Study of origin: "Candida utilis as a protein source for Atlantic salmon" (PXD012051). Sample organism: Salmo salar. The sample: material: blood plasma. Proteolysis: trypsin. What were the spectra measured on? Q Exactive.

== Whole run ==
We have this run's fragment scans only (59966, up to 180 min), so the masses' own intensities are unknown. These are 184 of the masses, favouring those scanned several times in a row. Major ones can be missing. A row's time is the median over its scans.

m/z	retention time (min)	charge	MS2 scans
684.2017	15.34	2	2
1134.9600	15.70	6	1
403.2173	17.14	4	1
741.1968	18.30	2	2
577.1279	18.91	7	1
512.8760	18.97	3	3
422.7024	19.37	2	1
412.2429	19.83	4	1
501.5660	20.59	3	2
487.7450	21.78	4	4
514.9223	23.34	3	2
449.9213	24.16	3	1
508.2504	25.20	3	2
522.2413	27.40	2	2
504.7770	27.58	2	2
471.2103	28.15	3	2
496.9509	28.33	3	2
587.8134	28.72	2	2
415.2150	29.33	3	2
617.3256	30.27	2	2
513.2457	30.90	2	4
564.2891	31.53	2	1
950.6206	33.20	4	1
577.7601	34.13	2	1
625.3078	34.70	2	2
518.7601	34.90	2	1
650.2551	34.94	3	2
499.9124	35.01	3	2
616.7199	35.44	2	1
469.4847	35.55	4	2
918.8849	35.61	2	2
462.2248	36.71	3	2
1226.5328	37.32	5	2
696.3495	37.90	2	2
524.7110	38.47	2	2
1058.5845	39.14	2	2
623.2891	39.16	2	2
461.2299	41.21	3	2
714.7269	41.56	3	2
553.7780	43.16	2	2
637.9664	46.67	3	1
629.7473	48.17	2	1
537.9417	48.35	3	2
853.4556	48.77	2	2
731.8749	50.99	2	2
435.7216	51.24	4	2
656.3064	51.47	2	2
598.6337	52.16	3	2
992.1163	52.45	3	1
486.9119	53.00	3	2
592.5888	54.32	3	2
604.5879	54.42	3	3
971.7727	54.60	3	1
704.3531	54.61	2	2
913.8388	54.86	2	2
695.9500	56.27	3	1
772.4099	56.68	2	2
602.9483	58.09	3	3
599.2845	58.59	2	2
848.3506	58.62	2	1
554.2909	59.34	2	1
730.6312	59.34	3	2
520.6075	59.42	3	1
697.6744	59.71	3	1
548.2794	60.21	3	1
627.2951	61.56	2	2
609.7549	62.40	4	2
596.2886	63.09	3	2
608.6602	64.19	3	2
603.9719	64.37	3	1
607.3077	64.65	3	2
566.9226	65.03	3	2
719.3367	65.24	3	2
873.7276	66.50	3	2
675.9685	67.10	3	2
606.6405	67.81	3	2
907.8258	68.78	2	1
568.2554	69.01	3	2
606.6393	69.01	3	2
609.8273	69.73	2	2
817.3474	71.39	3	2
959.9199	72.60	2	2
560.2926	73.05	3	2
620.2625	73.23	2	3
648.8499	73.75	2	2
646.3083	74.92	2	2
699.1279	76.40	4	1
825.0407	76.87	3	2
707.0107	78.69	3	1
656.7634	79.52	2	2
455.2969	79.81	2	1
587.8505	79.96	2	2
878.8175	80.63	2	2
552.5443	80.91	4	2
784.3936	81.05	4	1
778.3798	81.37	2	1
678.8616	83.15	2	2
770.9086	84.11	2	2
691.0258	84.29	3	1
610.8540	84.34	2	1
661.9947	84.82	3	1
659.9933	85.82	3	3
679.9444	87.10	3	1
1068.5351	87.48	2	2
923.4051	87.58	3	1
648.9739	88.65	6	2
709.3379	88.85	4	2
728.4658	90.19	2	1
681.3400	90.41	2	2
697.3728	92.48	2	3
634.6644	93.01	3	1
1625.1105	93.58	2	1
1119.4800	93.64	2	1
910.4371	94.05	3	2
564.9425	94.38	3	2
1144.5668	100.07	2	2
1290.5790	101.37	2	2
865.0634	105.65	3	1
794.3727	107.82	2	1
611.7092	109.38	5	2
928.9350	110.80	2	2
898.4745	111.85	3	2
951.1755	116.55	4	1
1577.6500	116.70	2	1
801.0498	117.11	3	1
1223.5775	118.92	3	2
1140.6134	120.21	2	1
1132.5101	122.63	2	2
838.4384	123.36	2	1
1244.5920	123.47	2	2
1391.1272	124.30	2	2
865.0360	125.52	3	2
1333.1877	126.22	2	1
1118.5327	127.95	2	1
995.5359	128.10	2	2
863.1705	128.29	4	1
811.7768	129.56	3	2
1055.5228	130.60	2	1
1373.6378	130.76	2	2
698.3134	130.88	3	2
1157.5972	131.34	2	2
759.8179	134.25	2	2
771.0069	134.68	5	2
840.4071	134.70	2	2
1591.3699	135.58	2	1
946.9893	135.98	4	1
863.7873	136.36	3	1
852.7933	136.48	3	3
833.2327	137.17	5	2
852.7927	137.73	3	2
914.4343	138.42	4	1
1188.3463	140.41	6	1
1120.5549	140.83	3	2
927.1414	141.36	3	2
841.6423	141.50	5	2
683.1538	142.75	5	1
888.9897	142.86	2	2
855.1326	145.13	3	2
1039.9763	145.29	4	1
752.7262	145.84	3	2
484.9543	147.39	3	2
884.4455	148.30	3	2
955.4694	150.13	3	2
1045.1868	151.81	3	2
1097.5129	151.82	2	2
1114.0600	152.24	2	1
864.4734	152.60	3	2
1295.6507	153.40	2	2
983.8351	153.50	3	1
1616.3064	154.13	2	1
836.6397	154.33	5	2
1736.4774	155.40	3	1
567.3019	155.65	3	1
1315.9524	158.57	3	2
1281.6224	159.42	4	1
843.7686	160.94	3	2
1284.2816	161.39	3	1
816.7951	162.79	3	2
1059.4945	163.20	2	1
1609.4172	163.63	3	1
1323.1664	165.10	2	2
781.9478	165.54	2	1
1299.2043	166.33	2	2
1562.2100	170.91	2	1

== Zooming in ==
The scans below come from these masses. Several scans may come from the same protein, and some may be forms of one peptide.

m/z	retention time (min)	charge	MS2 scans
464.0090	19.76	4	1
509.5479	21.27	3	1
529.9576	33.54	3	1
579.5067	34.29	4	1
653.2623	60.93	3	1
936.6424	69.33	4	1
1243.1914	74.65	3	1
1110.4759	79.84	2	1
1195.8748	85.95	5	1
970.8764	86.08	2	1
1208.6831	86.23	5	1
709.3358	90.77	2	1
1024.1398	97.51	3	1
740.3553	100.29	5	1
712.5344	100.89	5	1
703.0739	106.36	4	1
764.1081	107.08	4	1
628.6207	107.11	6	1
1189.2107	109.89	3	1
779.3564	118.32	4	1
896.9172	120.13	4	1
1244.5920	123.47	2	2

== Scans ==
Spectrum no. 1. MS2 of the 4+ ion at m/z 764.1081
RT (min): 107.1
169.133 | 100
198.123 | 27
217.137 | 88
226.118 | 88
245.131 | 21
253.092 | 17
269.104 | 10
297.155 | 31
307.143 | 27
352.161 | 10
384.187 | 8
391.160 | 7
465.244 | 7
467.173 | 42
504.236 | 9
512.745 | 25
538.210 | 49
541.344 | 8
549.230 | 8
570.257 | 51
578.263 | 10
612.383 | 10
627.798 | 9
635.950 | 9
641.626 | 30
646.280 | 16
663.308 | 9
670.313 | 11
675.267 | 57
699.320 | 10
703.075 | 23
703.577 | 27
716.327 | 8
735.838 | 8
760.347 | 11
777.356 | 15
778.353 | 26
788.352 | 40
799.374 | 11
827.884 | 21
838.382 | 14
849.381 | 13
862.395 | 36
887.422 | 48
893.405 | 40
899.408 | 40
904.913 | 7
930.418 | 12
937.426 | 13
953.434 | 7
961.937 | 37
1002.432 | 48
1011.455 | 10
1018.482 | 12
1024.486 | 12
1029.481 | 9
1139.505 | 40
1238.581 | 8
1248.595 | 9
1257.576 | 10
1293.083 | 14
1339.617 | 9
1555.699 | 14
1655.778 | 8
Annotated peaks:
* 307.143 = y2
* 467.173 = y3
* 538.210 = y4
* 675.267 = y5
* 788.352 = y6
* 887.422 = y7
* 1139.505 = y9
* 570.257 = y9(2+)
* 1238.581 = y10
* 1339.617 = y11
* 670.313 = y11(2+)
* 1555.699 = y13
* 778.353 = y13(2+)
* 827.884 = y14(2+)
* 893.405 = y15(2+)
* 961.937 = y16(2+)
* 641.626 = y16(3+)
* 760.347 = y19(3+)
* 838.382 = y21(3+)
* 703.075 = y24(4+)
* 735.838 = y25(4+)
* 245.131 = b2
* 849.381 = b15-17(2+)
* 899.408 = b16-18(2+)
* 217.137 = a2
* 198.123 = PQ-28 internal
* 226.118 = PQ internal
* 253.092 = HD internal
* 269.104 = HM internal
* 297.155 = PQA internal
* 352.161 = VHD internal
* 384.187 = PQAS internal
* 391.160 = FDQ internal
* 465.244 = HDVL internal
* 646.280 = PQASFD internal
Sequence: IMPQASFDQLHMVSETVHDVLHAC[Carbamidomethyl]C[Carbamidomethyl]K
Reliability: high, 99%
From: Albumin 1 (alb1, P21848) (or a close relative)

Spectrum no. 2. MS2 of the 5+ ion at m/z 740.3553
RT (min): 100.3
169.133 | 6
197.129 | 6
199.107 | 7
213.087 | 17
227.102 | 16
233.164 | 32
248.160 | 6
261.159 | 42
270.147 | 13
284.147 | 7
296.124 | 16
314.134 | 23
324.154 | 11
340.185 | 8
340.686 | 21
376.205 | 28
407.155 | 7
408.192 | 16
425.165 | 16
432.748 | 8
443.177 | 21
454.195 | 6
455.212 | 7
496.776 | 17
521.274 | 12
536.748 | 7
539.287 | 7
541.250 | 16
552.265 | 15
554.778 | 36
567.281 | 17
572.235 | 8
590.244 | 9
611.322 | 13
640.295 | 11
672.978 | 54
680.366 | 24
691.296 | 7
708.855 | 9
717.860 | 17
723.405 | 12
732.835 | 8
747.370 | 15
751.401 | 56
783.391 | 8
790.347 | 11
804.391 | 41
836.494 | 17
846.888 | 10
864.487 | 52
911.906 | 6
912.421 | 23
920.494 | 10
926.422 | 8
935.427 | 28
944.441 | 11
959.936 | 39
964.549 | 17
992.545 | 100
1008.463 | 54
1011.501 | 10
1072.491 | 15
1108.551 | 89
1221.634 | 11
Annotated peaks:
* 248.160 = y2
* 408.192 = y3
* 521.274 = y4
* 747.370 = y6
* 804.391 = y7
* 935.427 = y8
* 1072.491 = y9
* 536.748 = y9(2+)
* 732.835 = y13(2+)
* 790.347 = y14(2+)
* 846.888 = y15(2+)
* 959.936 = y17(2+)
* 640.295 = y17(3+)
* 1008.463 = y18(2+)
* 454.195 = b3
* 567.281 = b4
* 284.147 = b4(2+)
* 680.366 = b5
* 340.686 = b5(2+)
* 751.401 = b6
* 376.205 = b6(2+)
* 864.487 = b7
* 432.748 = b7(2+)
* 992.545 = b8
* 496.776 = b8(2+)
* 717.860 = b12(2+)
* 708.855 = b12-18(2+)
* 1108.551 = b19-18(2+)
* 539.287 = a4
* 723.405 = a6
* 836.494 = a7
* 964.549 = a8
* 199.107 = TP internal
* 213.087 = PD internal
* 227.102 = PE internal
* 296.124 = PDT-18 internal
* 314.134 = PDT internal
* 324.154 = PPE internal
* 340.185 = PEL internal
* 443.177 = PDTE internal
* 455.212 = PELD internal
* 552.265 = PPELD internal
* 590.244 = PDTEF internal
* 691.296 = PDTEFT internal
Sequence: RHC[Carbamidomethyl]ILAIQPDTEFTPPELDASSFHMGPELC[Carbamidomethyl]TK
Reliability: high, 99%
From: Albumin 1 (alb1, P21848) (or a close relative)

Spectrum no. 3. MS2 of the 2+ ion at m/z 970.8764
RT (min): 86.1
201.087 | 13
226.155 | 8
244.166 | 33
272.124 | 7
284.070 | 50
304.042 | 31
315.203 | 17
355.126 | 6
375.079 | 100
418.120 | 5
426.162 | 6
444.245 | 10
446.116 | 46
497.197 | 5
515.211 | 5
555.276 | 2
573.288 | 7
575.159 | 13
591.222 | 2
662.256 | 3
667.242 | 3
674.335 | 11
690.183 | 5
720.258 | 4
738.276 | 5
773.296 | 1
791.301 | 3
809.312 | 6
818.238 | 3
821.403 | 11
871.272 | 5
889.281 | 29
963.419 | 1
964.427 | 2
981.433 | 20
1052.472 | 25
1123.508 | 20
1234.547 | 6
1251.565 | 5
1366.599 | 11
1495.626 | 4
Annotated peaks:
* 244.166 = y2
* 315.203 = y3
* 444.245 = y4
* 573.288 = y5
* 674.335 = y6
* 821.403 = y7
* 981.433 = y8
* 1052.472 = y9
* 1123.508 = y10
* 1251.565 = y11
* 1366.599 = y12
* 1495.626 = y13
* 304.042 = b2
* 375.079 = b3
* 446.116 = b4
* 575.159 = b5
* 690.183 = b6
* 818.238 = b7
* 889.281 = b8
* 226.155 = y2-18
* 555.276 = y5-18
* 963.419 = y8-18
* 1234.547 = y11-17
* 871.272 = b8-18
* 418.120 = a4
* 201.087 = AE internal
* 272.124 = AAE internal
Sequence: C[Pyro-carbamidomethyl]C[Carbamidomethyl]AAEDQAAC[Carbamidomethyl]FTEEAPK
Reliability: fairly high, 90%
From: Albumin 1 (alb1, P21848) (or a close relative)

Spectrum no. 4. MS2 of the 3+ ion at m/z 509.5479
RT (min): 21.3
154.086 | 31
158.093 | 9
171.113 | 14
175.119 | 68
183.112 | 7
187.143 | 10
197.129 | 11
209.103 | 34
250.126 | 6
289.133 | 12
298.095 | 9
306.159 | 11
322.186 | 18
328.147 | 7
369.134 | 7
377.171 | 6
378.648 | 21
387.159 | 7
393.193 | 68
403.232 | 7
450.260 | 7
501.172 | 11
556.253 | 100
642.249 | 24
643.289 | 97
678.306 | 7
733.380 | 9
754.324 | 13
Annotated peaks:
* 175.119 = y1
* 306.159 = y2
* 393.193 = y3
* 556.253 = y4
* 643.289 = y5
* 322.186 = b3
* 642.249 = b5
* 378.648 = b6(2+)
* 158.093 = y1-17
* 289.133 = y2-17
* 754.324 = y6-17
* 377.171 = y6-18(2+)
* 209.103 = AH internal
* 298.095 = HC[Carbamidomethyl] internal
* 369.134 = AHC[Carbamidomethyl] internal
Sequence: IAHC[Carbamidomethyl]C[Carbamidomethyl]NQSYSMR
Reliability: high, 99%
From: Albumin 1 (alb1, P21848) (or a close relative)

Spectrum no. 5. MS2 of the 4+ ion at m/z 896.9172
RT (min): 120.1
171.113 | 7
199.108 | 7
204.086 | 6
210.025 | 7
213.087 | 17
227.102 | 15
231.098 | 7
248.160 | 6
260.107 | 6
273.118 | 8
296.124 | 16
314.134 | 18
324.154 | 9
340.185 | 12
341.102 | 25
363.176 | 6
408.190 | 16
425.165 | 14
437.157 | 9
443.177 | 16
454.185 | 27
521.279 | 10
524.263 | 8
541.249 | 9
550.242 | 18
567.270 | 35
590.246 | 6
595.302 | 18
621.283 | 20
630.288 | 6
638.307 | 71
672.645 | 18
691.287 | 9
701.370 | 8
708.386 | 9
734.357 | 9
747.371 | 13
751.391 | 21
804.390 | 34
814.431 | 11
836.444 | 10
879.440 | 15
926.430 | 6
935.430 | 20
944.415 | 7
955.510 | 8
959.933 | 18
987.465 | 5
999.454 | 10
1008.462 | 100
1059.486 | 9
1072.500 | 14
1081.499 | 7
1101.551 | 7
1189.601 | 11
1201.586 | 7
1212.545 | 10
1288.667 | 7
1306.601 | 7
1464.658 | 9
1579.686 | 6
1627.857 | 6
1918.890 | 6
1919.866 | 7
Against scan 2, the neutral mass is about 113.10 Da lighter. Recurring here: that scan's y3, y4, y6, y7, y8, y9, y17(2+) and y18(2+). Moved by the same mass: scan 2's b3 to 341.102 (b2 here), b4 to 454.185 (b3 here), b5 to 567.270 (b4 here), b6 to 638.307 (b5 here), b7 to 751.391 (b6 here).
Annotated peaks:
* 248.160 = y2
* 408.190 = y3
* 521.279 = y4
* 747.371 = y6
* 804.390 = y7
* 935.430 = y8
* 1072.500 = y9
* 1306.601 = y11
* 1464.658 = y13
* 1579.686 = y14
* 959.933 = y17(2+)
* 1008.462 = y18(2+)
* 672.645 = y18(3+)
* 341.102 = b2
* 454.185 = b3
* 567.270 = b4
* 638.307 = b5
* 751.391 = b6
* 879.440 = b7
* 999.454 = y18-18(2+)
* 171.113 = TP-28 internal
* 199.108 = TP internal
* 213.087 = PD internal
* 227.102 = PE internal
* 231.098 = TE internal
* 296.124 = PDT-18 internal
* 314.134 = PDT internal
* 324.154 = PPE internal
* 340.185 = PEL internal
* 443.177 = PDTE internal
* 590.246 = PDTEF internal
* 691.287 = PDTEFT internal
Sequence: [Carbamyl]-HC[Carbamidomethyl]ILAIQPDTEFTPPELDASSFHMGPELC[Carbamidomethyl]TK
Reliability: fairly high, 90%
From: Albumin 1 (alb1, P21848) (or a close relative)

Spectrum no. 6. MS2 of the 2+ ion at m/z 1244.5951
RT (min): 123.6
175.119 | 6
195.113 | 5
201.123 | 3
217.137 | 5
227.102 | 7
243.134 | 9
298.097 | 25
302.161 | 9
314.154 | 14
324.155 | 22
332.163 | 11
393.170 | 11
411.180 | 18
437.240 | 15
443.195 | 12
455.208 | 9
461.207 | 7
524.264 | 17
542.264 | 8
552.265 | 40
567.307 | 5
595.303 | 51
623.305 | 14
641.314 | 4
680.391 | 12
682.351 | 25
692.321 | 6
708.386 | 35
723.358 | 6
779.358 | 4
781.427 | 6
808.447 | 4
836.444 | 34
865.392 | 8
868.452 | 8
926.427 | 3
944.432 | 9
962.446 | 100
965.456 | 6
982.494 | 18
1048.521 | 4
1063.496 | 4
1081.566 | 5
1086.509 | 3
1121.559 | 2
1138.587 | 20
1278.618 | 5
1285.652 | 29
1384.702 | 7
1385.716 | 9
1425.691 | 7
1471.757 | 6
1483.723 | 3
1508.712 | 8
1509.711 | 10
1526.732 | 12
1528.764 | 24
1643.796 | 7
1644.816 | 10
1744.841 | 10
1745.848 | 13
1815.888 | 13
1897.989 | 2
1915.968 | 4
Annotated peaks:
* 865.392 = y8
* 962.446 = y9
* 1063.496 = y10
* 298.097 = b2
* 411.180 = b3
* 524.264 = b4
* 595.303 = b5
* 708.386 = b6
* 836.444 = b7
* 1048.521 = b9
* 1278.618 = b11
* 1425.691 = b12
* 1526.732 = b13
* 944.432 = y9-18
* 393.170 = b3-18
* 1508.712 = b13-18
* 1509.711 = b13-17
* 567.307 = a5
* 680.391 = a6
* 808.447 = a7
* 195.113 = PP internal
* 227.102 = PE internal
* 243.134 = EL internal
* 324.155 = PPE internal
* 437.240 = PPEL internal
* 552.265 = PPELD internal
* 623.305 = PPELDA internal
Sequence: HC[Carbamidomethyl]ILAIQPDTEFTPPELDASSF
Reliability: high, 98%
From: Albumin 1 (alb1, P21848) (or a close relative)

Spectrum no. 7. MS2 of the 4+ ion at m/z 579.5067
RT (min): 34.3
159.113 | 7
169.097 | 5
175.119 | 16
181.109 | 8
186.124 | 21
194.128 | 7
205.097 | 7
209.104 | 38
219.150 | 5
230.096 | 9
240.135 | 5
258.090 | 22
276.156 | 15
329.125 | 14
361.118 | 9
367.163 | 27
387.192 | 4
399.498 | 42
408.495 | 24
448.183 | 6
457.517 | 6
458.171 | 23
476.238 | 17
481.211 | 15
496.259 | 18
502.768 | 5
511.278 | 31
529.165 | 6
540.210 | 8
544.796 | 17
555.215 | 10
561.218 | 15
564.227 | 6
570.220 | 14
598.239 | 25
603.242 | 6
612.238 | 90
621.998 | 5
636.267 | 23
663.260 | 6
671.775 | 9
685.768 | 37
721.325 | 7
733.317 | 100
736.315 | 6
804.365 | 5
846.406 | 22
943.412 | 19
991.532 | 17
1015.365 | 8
Annotated peaks:
* 276.156 = y2
* 476.238 = y4
* 636.267 = y5
* 733.317 = y6
* 367.163 = y6(2+)
* 846.406 = y7
* 209.104 = b2
* 529.165 = b4
* 612.238 = b10(2+)
* 408.495 = b10(3+)
* 685.768 = b11(2+)
* 457.517 = b11(3+)
* 387.192 = y3-18
* 181.109 = a2
* 230.096 = PC[Carbamidomethyl]-28 internal
* 258.090 = PC[Carbamidomethyl] internal
* 329.125 = PC[Carbamidomethyl]A internal
* 361.118 = C[Carbamidomethyl]AE internal
* 458.171 = PC[Carbamidomethyl]AE internal
Sequence: HAC[Carbamidomethyl]C[Carbamidomethyl]KDEQGHFVLPC[Carbamidomethyl]AEEK
Reliability: high, 99%
From: Albumin 1 (alb1, P21848)

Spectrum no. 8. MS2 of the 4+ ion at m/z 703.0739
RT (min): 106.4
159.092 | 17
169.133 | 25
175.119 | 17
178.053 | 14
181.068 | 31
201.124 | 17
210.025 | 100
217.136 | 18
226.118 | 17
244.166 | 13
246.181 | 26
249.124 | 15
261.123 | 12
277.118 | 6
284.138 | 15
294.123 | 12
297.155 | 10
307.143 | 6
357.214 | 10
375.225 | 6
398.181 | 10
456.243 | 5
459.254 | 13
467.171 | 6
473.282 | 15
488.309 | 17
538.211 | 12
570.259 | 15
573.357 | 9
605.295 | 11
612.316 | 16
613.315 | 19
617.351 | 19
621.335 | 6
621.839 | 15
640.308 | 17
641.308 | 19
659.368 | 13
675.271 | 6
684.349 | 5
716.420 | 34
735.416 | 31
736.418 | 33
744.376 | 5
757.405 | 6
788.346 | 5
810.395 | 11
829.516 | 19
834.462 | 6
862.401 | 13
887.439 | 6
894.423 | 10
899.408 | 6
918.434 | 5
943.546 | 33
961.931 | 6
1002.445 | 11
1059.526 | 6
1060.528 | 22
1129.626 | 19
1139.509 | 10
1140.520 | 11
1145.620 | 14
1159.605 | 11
Against scan 1, the neutral mass is about 244.14 Da lighter. The peaks in common include that scan's y2, y3, y4, y5, y6, y9 and y9(2+).
Annotated peaks:
* 307.143 = y2
* 467.171 = y3
* 538.211 = y4
* 675.271 = y5
* 788.346 = y6
* 1002.445 = y8
* 1139.509 = y9
* 570.259 = y9(2+)
* 226.118 = b2
* 297.155 = b3
* 887.439 = b8
* 961.931 = b17(2+)
* 1140.520 = y9 M+1
Sequence: PQASFDQLHMVSETVHDVLHAC[Carbamidomethyl]C[Carbamidomethyl]K
Reliability: fairly high, 90%
From: Albumin 1 (alb1, P21848) (or a close relative)

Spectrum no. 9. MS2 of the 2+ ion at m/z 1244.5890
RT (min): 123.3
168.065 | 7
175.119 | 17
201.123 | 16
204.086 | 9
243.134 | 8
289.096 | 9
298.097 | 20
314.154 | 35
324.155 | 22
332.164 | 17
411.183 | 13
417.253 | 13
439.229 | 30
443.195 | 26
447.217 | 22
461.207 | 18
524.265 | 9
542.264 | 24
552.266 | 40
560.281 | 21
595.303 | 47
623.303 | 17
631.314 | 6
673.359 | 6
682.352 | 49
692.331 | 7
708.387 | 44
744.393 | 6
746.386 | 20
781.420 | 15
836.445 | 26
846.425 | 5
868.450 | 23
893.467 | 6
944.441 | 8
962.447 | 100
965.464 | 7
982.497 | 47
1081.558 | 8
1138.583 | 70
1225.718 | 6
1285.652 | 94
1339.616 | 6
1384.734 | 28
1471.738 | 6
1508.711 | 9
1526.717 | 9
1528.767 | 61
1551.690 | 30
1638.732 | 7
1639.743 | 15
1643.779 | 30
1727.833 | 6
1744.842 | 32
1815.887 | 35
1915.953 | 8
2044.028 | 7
Same precursor as scan 6 and at about the same time. Shared peaks include scan 6's b2, b3, b4, b5, b6, b7 and y9.
Annotated peaks:
* 962.447 = y9
* 1339.616 = y12
* 298.097 = b2
* 411.183 = b3
* 524.265 = b4
* 595.303 = b5
* 708.387 = b6
* 836.445 = b7
* 944.441 = y9-18
* 1508.711 = b13-18
* 324.155 = PPE internal
* 552.266 = PPELD internal
* 623.303 = PPELDA internal
Sequence: HC[Carbamidomethyl]ILAIQPDTEFTPPELDASSF
Reliability: fairly high, 90%
From: Albumin 1 (alb1, P21848) (or a close relative)

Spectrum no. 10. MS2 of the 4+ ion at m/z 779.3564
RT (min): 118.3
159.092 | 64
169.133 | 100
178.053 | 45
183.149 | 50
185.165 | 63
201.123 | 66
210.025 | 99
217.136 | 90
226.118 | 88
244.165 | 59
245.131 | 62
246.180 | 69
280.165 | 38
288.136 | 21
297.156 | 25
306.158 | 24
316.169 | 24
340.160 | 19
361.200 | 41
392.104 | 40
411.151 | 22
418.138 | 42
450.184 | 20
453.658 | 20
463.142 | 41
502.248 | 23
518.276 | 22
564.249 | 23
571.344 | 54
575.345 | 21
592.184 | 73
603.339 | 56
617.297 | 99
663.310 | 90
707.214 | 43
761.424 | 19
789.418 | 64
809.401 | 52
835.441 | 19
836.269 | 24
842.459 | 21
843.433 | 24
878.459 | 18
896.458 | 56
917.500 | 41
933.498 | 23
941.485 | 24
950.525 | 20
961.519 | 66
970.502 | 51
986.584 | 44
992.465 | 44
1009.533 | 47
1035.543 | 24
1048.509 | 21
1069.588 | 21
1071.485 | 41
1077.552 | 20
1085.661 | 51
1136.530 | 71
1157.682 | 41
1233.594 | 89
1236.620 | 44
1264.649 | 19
Annotated peaks:
* 246.180 = y2
* 961.519 = y9
* 392.104 = b3
* 463.142 = b4
* 592.184 = b5
* 707.214 = b6
Sequence: C[Carbamidomethyl]C[Carbamidomethyl]AAEDQAAC[Carbamidomethyl]FTEEAPKLVSESAELVKV as its M+2 isotope
Reliability: low, 50%
Could also be: C[Carbamidomethyl]C[Carbamidomethyl]AAEDQ[Deamidated]AAC[Carbamidomethyl]FTEEAPKLVSESAELVKV as its M+1 isotope [very low, 10%]
The 1 Da shift has two readings: isotope or deamidation.
From: Albumin 1 (alb1, P21848) (or a close relative), if the peptide is right

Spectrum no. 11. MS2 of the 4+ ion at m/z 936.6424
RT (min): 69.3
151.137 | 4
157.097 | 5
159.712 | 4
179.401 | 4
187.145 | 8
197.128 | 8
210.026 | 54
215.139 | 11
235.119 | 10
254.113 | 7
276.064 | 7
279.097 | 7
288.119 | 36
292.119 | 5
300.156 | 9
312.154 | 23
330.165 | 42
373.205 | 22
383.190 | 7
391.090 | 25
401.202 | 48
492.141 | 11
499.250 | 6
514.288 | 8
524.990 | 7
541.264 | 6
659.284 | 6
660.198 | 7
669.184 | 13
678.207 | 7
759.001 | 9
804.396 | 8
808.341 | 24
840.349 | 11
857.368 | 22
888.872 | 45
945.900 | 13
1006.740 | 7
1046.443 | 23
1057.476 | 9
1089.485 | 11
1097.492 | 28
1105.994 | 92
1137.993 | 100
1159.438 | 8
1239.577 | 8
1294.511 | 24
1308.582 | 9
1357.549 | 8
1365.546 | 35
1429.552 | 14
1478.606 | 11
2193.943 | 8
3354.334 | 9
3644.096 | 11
Annotated peaks:
* 659.284 = y5
* 1429.552 = y11
* 840.349 = y13(2+)
* 888.872 = y14(2+)
* 945.900 = y15(2+)
* 1089.485 = y18(2+)
* 1137.993 = y19(2+)
* 759.001 = y19(3+)
* 215.139 = b2
* 330.165 = b3
* 401.202 = b4
* 514.288 = b5
* 1294.511 = y10-64
* 1365.546 = y11-64
* 1057.476 = y18-64(2+)
* 1105.994 = y19-64(2+)
* 197.128 = b2-18
* 312.154 = b3-18
* 383.190 = b4-18
* 187.145 = a2
* 288.119 = TDA internal
* 300.156 = DAI internal
* 391.090 = C[Carbamidomethyl]DD internal
* 492.141 = TC[Carbamidomethyl]DD internal
* 499.250 = PSSIN internal
Sequence: LTDAIDATC[Carbamidomethyl]DDYDPSSINPHIAHC[Carbamidomethyl]C[Carbamidomethyl]NQSYSM[Oxidation]R
Reliability: fairly high, 90%
From: Albumin 1 (alb1, P21848) (or a close relative)

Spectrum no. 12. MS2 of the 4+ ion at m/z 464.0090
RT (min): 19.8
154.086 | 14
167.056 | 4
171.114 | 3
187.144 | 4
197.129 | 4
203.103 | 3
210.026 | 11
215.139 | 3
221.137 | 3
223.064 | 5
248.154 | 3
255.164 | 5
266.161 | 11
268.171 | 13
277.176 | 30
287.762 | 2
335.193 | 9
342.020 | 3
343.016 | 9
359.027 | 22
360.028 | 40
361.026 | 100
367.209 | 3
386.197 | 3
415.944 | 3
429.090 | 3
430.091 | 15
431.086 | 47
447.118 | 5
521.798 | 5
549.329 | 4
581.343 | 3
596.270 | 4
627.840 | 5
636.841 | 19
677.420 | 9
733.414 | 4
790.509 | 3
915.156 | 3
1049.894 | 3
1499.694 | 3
Annotated peaks:
* 335.193 = y3
* 549.329 = y5
* 677.420 = y6
* 790.509 = y7
* 521.798 = y9(2+)
* 636.841 = y11(2+)
* 266.161 = b2
* 367.209 = b3
* 581.343 = b5
* 627.840 = y11-18(2+)
* 248.154 = b2-18
Sequence: HKTTITEDHLKTISTK
Reliability: high, 99%
From: Albumin 1 (alb1, P21848) (or a close relative)

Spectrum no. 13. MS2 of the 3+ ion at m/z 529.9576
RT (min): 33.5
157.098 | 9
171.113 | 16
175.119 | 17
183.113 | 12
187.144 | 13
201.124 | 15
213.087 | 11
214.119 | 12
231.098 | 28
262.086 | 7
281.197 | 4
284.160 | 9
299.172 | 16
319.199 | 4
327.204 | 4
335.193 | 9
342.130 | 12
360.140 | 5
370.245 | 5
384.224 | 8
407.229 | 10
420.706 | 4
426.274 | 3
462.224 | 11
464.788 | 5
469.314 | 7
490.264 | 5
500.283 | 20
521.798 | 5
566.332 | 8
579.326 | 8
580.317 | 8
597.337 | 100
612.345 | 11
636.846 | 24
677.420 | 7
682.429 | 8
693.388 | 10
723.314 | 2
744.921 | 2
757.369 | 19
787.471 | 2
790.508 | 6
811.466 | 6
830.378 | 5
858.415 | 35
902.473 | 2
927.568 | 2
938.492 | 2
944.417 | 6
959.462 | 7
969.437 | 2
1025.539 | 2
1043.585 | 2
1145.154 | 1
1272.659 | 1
Compared with scan 12, the neutral mass is about 265.16 Da lighter. Recurring here: scan 12's y3, y6, y7, y9(2+) and y11(2+).
Annotated peaks:
* 335.193 = y3
* 677.420 = y6
* 790.508 = y7
* 927.568 = y8
* 521.798 = y9(2+)
* 636.846 = y11(2+)
* 693.388 = y12(2+)
Sequence: TTITEDHLKTISTK
Reliability: fairly high, 90%
From: Albumin 1 (alb1, P21848) (or a close relative)
Likely also present: VTTC[Carbamidomethyl]PPLDR [z=2] - y1 175.119, b2 201.124, y4 500.283, y5 597.337, y6 757.369, y7 858.415, y8 959.462

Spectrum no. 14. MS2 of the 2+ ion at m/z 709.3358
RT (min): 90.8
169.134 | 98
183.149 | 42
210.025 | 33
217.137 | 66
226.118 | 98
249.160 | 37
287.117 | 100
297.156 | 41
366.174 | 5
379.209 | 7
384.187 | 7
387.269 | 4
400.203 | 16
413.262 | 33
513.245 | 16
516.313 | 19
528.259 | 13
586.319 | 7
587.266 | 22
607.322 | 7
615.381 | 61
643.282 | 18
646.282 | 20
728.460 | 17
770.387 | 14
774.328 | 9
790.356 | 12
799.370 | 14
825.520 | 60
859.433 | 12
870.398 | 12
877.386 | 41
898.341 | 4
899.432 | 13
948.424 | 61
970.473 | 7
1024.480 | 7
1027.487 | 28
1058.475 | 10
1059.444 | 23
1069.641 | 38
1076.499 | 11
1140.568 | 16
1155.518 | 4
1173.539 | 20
Annotated peaks:
* 287.117 = y2
* 400.203 = y3
* 528.259 = y4
* 643.282 = y5
* 790.356 = y6
* 877.386 = y7
* 948.424 = y8
* 1173.539 = y10
* 587.266 = y10(2+)
* 1058.475 = y9-18
* 1059.444 = y9-17
* 1155.518 = y10-18
* 217.137 = a2
* 297.156 = PQA internal
* 379.209 = QLH internal
* 384.187 = PQAS internal
* 646.282 = PQASFD internal
Sequence: IMPQASFDQLHM
Reliability: high, 99%
From: Albumin 1 (alb1, P21848) (or a close relative)

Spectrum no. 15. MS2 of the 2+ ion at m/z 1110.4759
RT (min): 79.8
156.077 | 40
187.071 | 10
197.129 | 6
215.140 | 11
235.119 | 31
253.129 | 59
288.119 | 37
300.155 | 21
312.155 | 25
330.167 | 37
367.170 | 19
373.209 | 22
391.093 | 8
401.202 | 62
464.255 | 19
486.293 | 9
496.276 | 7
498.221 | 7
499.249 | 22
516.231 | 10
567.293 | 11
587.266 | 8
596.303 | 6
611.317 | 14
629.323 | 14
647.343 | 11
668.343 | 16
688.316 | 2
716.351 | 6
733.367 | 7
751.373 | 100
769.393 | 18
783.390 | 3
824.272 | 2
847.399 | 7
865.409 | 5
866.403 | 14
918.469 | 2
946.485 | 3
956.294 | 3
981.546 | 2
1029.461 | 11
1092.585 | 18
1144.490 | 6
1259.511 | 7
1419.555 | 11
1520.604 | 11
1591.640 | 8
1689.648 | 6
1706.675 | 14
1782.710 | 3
Compared with scan 11, the neutral mass is about 1523.60 Da lighter. The peaks in common include that scan's b2, b3 and b4.
Annotated peaks:
* 156.077 = y1
* 253.129 = y2
* 367.170 = y3
* 567.293 = y5
* 751.373 = y7
* 866.403 = y8
* 1029.461 = y9
* 1144.490 = y10
* 1259.511 = y11
* 1419.555 = y12
* 1520.604 = y13
* 1591.640 = y14
* 1706.675 = y15
* 215.140 = b2
* 330.167 = b3
* 401.202 = b4
* 629.323 = b6
* 235.119 = y2-18
* 733.367 = y7-18
* 1689.648 = y15-17
* 197.129 = b2-18
* 312.155 = b3-18
* 496.276 = b5-18
* 783.390 = b8-18
* 373.209 = a4
* 187.071 = DA internal
* 288.119 = TDA internal
* 300.155 = DAI internal
* 391.093 = C[Carbamidomethyl]DD internal
* 499.249 = PSSIN internal
* 596.303 = PSSINP internal
Sequence: LTDAIDATC[Carbamidomethyl]DDYDPSSINPH
Reliability: high, 99%
From: Albumin 1 (alb1, P21848) (or a close relative)

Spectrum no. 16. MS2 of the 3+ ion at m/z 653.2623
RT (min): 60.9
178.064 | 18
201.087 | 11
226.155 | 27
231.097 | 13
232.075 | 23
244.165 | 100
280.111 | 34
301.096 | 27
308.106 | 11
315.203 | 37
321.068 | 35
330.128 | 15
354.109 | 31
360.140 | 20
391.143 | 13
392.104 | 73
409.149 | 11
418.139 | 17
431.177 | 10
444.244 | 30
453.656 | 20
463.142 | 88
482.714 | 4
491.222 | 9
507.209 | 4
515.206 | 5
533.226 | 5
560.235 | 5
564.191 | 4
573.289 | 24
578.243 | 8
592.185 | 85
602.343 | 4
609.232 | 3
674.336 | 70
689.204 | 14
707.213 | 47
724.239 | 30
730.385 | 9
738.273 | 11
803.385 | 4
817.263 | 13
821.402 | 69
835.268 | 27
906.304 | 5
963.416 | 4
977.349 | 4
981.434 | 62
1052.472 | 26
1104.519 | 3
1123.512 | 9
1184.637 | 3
Compared with scan 3, the neutral mass is about 17.03 Da heavier. The peaks in common include that scan's y3, y4, y5, y6, y7, y8, y9 and y10. Shifted by that mass: that scan's b2 to 321.068, b3 to 392.104, b4 to 463.142, b5 to 592.185, b6 to 707.213.
Annotated peaks:
* 244.165 = y2
* 315.203 = y3
* 444.244 = y4
* 573.289 = y5
* 674.336 = y6
* 821.402 = y7
* 981.434 = y8
* 491.222 = y8(2+)
* 1052.472 = y9
* 1123.512 = y10
* 321.068 = b2
* 392.104 = b3
* 463.142 = b4
* 592.185 = b5
* 707.213 = b6
* 835.268 = b7
* 906.304 = b8
* 977.349 = b9
* 226.155 = y2-18
* 803.385 = y7-18
* 963.416 = y8-18
* 482.714 = y8-17(2+)
* 689.204 = b6-18
* 817.263 = b7-18
* 564.191 = a5
* 201.087 = AE internal
* 231.097 = TE internal
* 232.075 = C[Carbamidomethyl]A internal
* 280.111 = C[Carbamidomethyl]F-28 internal
* 308.106 = C[Carbamidomethyl]F internal
* 330.128 = EEA internal
* 360.140 = TEE internal
* 431.177 = TEEA internal
* 507.209 = FTEE internal
Sequence: C[Carbamidomethyl]C[Carbamidomethyl]AAEDQAAC[Carbamidomethyl]FTEEAPK
Reliability: high, 99%
From: Albumin 1 (alb1, P21848) (or a close relative)

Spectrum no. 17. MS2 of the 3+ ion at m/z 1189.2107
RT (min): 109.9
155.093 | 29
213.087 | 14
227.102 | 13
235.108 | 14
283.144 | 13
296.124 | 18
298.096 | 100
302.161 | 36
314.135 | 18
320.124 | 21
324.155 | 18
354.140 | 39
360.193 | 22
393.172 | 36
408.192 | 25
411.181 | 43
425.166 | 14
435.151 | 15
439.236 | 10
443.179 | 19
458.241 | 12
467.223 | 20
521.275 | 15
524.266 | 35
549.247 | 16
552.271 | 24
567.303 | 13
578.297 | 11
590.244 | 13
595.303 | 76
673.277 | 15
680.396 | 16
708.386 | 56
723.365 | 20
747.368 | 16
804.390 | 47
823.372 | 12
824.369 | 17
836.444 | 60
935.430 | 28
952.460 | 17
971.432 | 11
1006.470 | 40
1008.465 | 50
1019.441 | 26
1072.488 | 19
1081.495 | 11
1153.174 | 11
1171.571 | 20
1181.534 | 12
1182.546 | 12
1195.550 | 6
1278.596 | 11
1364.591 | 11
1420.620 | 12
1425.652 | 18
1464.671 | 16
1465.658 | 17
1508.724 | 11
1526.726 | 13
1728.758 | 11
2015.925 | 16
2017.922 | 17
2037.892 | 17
Relative to scan 5, the neutral mass is about 19.03 Da lighter. Recurring here: that scan's y3, y4, y6, y7, y8, y13 and y18(2+).
Annotated peaks:
* 408.192 = y3
* 521.275 = y4
* 747.368 = y6
* 804.390 = y7
* 935.430 = y8
* 1464.671 = y13
* 2015.925 = y18
* 1008.465 = y18(2+)
* 298.096 = b2
* 411.181 = b3
* 524.266 = b4
* 595.303 = b5
* 708.386 = b6
* 836.444 = b7
* 1072.488 = b9
* 824.369 = b14(2+)
* 1420.620 = y25-18(2+)
* 393.172 = b3-18
* 458.241 = b8-18(2+)
* 680.396 = a6
* 227.102 = PE internal
* 235.108 = SF internal
* 324.155 = PPE internal
* 552.271 = PPELD internal
Sequence: HC[Carbamidomethyl]ILAIQPDTEFTPPELDASSFHMGPELC[Carbamidomethyl]TK and an aluminium ion in place of three protons (+23.958 Da), position not fixed by the fragments
Reliability: fairly high, 90%
From: Albumin 1 (alb1, P21848) (or a close relative)

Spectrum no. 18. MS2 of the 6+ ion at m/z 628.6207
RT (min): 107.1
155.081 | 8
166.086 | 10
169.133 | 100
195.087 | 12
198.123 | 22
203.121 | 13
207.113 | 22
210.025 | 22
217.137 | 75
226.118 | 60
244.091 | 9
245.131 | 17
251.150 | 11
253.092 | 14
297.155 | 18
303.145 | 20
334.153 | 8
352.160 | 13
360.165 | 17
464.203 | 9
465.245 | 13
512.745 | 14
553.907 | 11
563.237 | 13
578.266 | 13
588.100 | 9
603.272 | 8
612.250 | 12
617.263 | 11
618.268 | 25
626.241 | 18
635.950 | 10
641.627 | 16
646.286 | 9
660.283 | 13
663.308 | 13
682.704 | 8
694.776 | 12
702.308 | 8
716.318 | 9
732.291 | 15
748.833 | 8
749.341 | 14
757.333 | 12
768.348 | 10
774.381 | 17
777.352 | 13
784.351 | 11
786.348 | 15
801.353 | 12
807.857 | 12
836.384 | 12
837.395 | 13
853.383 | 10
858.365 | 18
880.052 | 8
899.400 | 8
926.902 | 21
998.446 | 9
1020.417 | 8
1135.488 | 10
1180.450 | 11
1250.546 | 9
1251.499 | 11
Against scan 1, the neutral mass is about 713.28 Da heavier. The peaks in common include scan 1's b2. Moved by the same mass, divided by the ion's charge: that scan's y2 to 1020.417 (y8 here), y3 to 1180.450 (y9 here), y4 to 1251.499 (y10 here), y9(2+) to 926.902 (y15(2+) here).
Annotated peaks:
* 166.086 = y1
* 303.145 = y2
* 360.165 = y3
* 617.263 = y5
* 732.291 = y6
* 1020.417 = y8
* 1180.450 = y9
* 1251.499 = y10
* 626.241 = y10(2+)
* 694.776 = y11(2+)
* 858.365 = y14(2+)
* 926.902 = y15(2+)
* 618.268 = y15(3+)
* 245.131 = b2
* 217.137 = a2
* 297.155 = PQA internal
* 352.160 = VHD internal
* 465.245 = HDVL internal
* 646.286 = PQASFD internal
Sequence: IMPQASFDQLHMVSETVHDVLHAC[Carbamidomethyl]C[Carbamidomethyl]KDEQGHF
Reliability: fairly high, 90%
From: Albumin 1 (alb1, P21848)

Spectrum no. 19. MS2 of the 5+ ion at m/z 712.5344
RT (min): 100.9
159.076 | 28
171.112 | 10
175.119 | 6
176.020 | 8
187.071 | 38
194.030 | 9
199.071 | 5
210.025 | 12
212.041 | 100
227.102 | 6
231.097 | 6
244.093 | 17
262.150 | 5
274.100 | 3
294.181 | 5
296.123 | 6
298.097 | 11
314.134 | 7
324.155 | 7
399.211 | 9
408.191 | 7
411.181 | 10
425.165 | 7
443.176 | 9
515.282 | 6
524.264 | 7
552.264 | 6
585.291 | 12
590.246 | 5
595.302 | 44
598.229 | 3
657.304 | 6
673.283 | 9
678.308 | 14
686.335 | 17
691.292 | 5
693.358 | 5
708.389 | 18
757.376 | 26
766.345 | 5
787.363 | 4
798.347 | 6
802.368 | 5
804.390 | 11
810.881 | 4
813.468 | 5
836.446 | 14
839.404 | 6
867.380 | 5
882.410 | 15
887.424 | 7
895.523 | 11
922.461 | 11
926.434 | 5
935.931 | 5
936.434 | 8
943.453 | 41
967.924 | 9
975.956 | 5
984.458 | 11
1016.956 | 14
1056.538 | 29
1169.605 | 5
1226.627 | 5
Annotated peaks:
* 408.191 = y3
* 804.390 = y7
* 798.347 = y14(2+)
* 298.097 = b2
* 411.181 = b3
* 524.264 = b4
* 595.302 = b5
* 708.389 = b6
* 836.446 = b7
* 787.363 = y7-17
* 887.424 = y8-64
* 766.345 = y14-64(2+)
Sequence: HC[Carbamidomethyl]ILAIQPDTEFTPPELDASSFHM[Oxidation]GPELC[Carbamidomethyl]TK as its M+1 isotope
Reliability: fairly high, 85%
From: Albumin 1 (alb1, P21848) (or a close relative)

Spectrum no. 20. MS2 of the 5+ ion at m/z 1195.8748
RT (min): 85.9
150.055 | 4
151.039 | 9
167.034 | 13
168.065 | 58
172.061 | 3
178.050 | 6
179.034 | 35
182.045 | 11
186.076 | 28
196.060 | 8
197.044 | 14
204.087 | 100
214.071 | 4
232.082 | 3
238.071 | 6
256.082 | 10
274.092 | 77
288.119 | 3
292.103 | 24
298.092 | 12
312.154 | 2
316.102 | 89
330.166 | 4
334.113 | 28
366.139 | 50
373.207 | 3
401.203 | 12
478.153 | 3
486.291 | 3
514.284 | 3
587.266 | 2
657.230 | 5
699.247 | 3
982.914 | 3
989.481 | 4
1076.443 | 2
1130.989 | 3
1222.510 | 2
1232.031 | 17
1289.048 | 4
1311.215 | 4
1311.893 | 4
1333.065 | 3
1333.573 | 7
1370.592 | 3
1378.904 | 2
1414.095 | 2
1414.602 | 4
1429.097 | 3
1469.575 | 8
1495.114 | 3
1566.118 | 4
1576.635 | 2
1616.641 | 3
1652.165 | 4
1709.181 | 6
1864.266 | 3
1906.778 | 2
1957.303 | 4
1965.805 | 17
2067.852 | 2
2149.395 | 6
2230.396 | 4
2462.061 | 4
Annotated peaks: no assignments
Sequence: unknown

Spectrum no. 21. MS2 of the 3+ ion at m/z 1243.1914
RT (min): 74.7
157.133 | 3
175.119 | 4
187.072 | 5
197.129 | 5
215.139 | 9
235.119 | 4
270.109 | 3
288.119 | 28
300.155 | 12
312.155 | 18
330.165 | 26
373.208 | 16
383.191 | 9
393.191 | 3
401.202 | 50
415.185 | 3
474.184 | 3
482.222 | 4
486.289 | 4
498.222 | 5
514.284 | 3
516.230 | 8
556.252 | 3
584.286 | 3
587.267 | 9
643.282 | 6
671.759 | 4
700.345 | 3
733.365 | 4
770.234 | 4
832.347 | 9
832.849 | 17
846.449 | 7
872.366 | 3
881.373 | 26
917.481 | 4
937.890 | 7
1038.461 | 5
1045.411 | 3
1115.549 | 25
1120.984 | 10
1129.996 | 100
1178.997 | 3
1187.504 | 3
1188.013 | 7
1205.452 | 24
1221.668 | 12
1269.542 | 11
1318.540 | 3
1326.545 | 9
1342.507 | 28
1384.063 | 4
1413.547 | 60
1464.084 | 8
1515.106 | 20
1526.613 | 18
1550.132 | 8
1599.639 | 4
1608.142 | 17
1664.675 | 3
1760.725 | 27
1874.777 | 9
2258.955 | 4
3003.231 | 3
Relative to scan 11, this peptide measures about 15.99 Da lighter. Shared peaks include scan 11's b2, b3, b4 and b5. Moved by the same mass, divided by the ion's charge: scan 11's y5 to 643.282, y11 to 1413.547, y13(2+) to 832.347, y15(2+) to 937.890, y19(2+) to 1129.996.
Annotated peaks:
* 175.119 = y1
* 393.191 = y3
* 556.252 = y4
* 643.282 = y5
* 1045.411 = y8
* 1205.452 = y9
* 1342.507 = y10
* 671.759 = y10(2+)
* 1413.547 = y11
* 1526.613 = y12
* 832.347 = y13(2+)
* 1760.725 = y14
* 1874.777 = y15
* 937.890 = y15(2+)
* 2258.955 = y19
* 1129.996 = y19(2+)
* 1187.504 = y20(2+)
* 1326.545 = y22(2+)
* 1384.063 = y23(2+)
* 1464.084 = y24(2+)
* 1550.132 = y26(2+)
* 215.139 = b2
* 330.165 = b3
* 401.202 = b4
* 514.284 = b5
* 700.345 = b7
* 872.366 = y14-17(2+)
* 1120.984 = y19-18(2+)
* 1178.997 = y20-17(2+)
* 197.129 = b2-18
* 312.155 = b3-18
* 383.191 = b4-18
* 373.208 = a4
* 486.289 = a5
* 187.072 = DA internal
* 235.119 = PH internal
* 270.109 = TDA-18 internal
* 288.119 = TDA internal
* 300.155 = DAI internal
* 832.849 = y13(2+) M+1
* 1188.013 = y20(2+) M+1
Sequence: LTDAIDATC[Carbamidomethyl]DDYDPSSINPHIAHC[Carbamidomethyl]C[Carbamidomethyl]NQSYSMR
Reliability: high, 99%
From: Albumin 1 (alb1, P21848) (or a close relative)

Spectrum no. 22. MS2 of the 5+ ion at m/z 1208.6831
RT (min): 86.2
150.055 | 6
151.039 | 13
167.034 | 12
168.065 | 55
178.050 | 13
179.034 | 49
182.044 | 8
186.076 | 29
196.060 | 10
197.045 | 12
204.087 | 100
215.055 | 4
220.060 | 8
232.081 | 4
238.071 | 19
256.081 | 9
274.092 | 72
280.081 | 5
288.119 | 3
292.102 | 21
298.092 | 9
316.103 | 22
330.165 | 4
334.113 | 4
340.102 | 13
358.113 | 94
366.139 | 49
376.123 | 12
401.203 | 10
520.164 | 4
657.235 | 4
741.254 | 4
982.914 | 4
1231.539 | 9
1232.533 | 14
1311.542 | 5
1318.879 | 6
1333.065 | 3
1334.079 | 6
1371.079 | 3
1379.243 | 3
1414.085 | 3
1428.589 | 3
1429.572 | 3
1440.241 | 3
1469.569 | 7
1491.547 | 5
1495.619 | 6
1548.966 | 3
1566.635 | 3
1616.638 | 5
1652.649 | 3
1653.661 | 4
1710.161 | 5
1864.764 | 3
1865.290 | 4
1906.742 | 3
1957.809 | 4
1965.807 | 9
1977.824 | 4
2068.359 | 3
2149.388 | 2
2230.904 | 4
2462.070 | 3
Annotated peaks: no assignments
Sequence: not identified

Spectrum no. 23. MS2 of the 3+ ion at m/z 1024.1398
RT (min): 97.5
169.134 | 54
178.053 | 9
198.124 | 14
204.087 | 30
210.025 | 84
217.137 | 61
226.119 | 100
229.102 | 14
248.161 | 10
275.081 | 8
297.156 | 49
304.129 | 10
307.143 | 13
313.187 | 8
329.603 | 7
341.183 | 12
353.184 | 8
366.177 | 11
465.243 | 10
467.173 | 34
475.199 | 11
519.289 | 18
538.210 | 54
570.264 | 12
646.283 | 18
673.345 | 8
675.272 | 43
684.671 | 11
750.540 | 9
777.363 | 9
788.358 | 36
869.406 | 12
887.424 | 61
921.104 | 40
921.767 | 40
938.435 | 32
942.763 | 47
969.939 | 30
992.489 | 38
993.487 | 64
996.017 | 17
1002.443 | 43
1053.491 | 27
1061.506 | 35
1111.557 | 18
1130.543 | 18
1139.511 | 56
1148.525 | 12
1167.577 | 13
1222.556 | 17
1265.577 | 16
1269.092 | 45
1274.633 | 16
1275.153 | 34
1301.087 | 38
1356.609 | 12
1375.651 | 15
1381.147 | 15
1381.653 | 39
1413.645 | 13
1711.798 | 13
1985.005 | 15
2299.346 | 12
Compared with scan 1, the neutral mass is about 16.99 Da heavier. Recurring here: that scan's y2, y3, y4, y5, y6, y7, y9 and y9(2+).
Annotated peaks:
* 307.143 = y2
* 467.173 = y3
* 538.210 = y4
* 675.272 = y5
* 788.358 = y6
* 887.424 = y7
* 1002.443 = y8
* 1139.511 = y9
* 570.264 = y9(2+)
* 969.939 = y16(2+)
* 1148.525 = y19(2+)
* 1265.577 = y21(2+)
* 1301.087 = y22(2+)
* 1413.645 = y24(2+)
* 942.763 = y24(3+)
* 1269.092 = y22-64(2+)
* 1356.609 = y23-17(2+)
* 217.137 = a2
* 297.156 = PQA internal
* 646.283 = PQASFD internal
Sequence: IMPQASFDQ[Deamidated]LHM[Oxidation]VSETVHDVLHAC[Carbamidomethyl]C[Carbamidomethyl]K
Reliability: fairly high, 90%
From: Albumin 1 (alb1, P21848) (or a close relative)

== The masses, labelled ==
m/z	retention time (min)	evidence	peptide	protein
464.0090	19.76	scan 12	HKTTITEDHLKTISTK	alb1 (or a close relative)
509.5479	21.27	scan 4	IAHC[Carbamidomethyl]C[Carbamidomethyl]NQSYSMR	alb1 (or a close relative)
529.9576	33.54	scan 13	TTITEDHLKTISTK	alb1 (or a close relative)
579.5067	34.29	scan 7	HAC[Carbamidomethyl]C[Carbamidomethyl]KDEQGHFVLPC[Carbamidomethyl]AEEK	alb1
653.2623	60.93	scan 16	C[Carbamidomethyl]C[Carbamidomethyl]AAEDQAAC[Carbamidomethyl]FTEEAPK	alb1 (or a close relative)
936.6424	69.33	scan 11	LTDAIDATC[Carbamidomethyl]DDYDPSSINPHIAHC[Carbamidomethyl]C[Carbamidomethyl]NQSYSM[Oxidation]R	alb1 (or a close relative)
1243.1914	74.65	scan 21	LTDAIDATC[Carbamidomethyl]DDYDPSSINPHIAHC[Carbamidomethyl]C[Carbamidomethyl]NQSYSMR	alb1 (or a close relative)
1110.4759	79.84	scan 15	LTDAIDATC[Carbamidomethyl]DDYDPSSINPH	alb1 (or a close relative)
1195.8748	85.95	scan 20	unknown	-
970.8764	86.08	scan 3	C[Pyro-carbamidomethyl]C[Carbamidomethyl]AAEDQAAC[Carbamidomethyl]FTEEAPK	alb1 (or a close relative)
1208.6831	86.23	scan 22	unknown	-
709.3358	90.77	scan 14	IMPQASFDQLHM	alb1 (or a close relative)
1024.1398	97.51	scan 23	IMPQASFDQ[Deamidated]LHM[Oxidation]VSETVHDVLHAC[Carbamidomethyl]C[Carbamidomethyl]K	alb1 (or a close relative)
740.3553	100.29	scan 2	RHC[Carbamidomethyl]ILAIQPDTEFTPPELDASSFHMGPELC[Carbamidomethyl]TK	alb1 (or a close relative)
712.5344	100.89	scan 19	HC[Carbamidomethyl]ILAIQPDTEFTPPELDASSFHM[Oxidation]GPELC[Carbamidomethyl]TK as its M+1 isotope	alb1 (or a close relative)
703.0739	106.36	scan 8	PQASFDQLHMVSETVHDVLHAC[Carbamidomethyl]C[Carbamidomethyl]K	alb1 (or a close relative)
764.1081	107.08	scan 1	IMPQASFDQLHMVSETVHDVLHAC[Carbamidomethyl]C[Carbamidomethyl]K	alb1 (or a close relative)
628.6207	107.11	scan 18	IMPQASFDQLHMVSETVHDVLHAC[Carbamidomethyl]C[Carbamidomethyl]KDEQGHF	alb1
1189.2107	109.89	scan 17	HC[Carbamidomethyl]ILAIQPDTEFTPPELDASSFHMGPELC[Carbamidomethyl]TK and an aluminium ion in place of three protons (+23.958 Da), position not fixed by the fragments	alb1 (or a close relative)
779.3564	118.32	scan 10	C[Carbamidomethyl]C[Carbamidomethyl]AAEDQAAC[Carbamidomethyl]FTEEAPKLVSESAELVKV as its M+2 isotope (only a guess)	alb1 (or a close relative), if the peptide is right
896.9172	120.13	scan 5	[Carbamyl]-HC[Carbamidomethyl]ILAIQPDTEFTPPELDASSFHMGPELC[Carbamidomethyl]TK	alb1 (or a close relative)
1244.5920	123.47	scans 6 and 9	HC[Carbamidomethyl]ILAIQPDTEFTPPELDASSF	alb1 (or a close relative)

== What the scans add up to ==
- Scans 1, 2, 3, 4, 5, 6, 7, 8, 9, 11, 12, 13, 14, 15, 16, 17, 18, 19, 21 and 23: 14 peptides of Albumin 1 (alb1, P21848). These scans cover residues 436-539, 558-573 and 581-597 of its 608 residues. 12 of the peptides could also come from a close relative. Scan 10 may belong here too.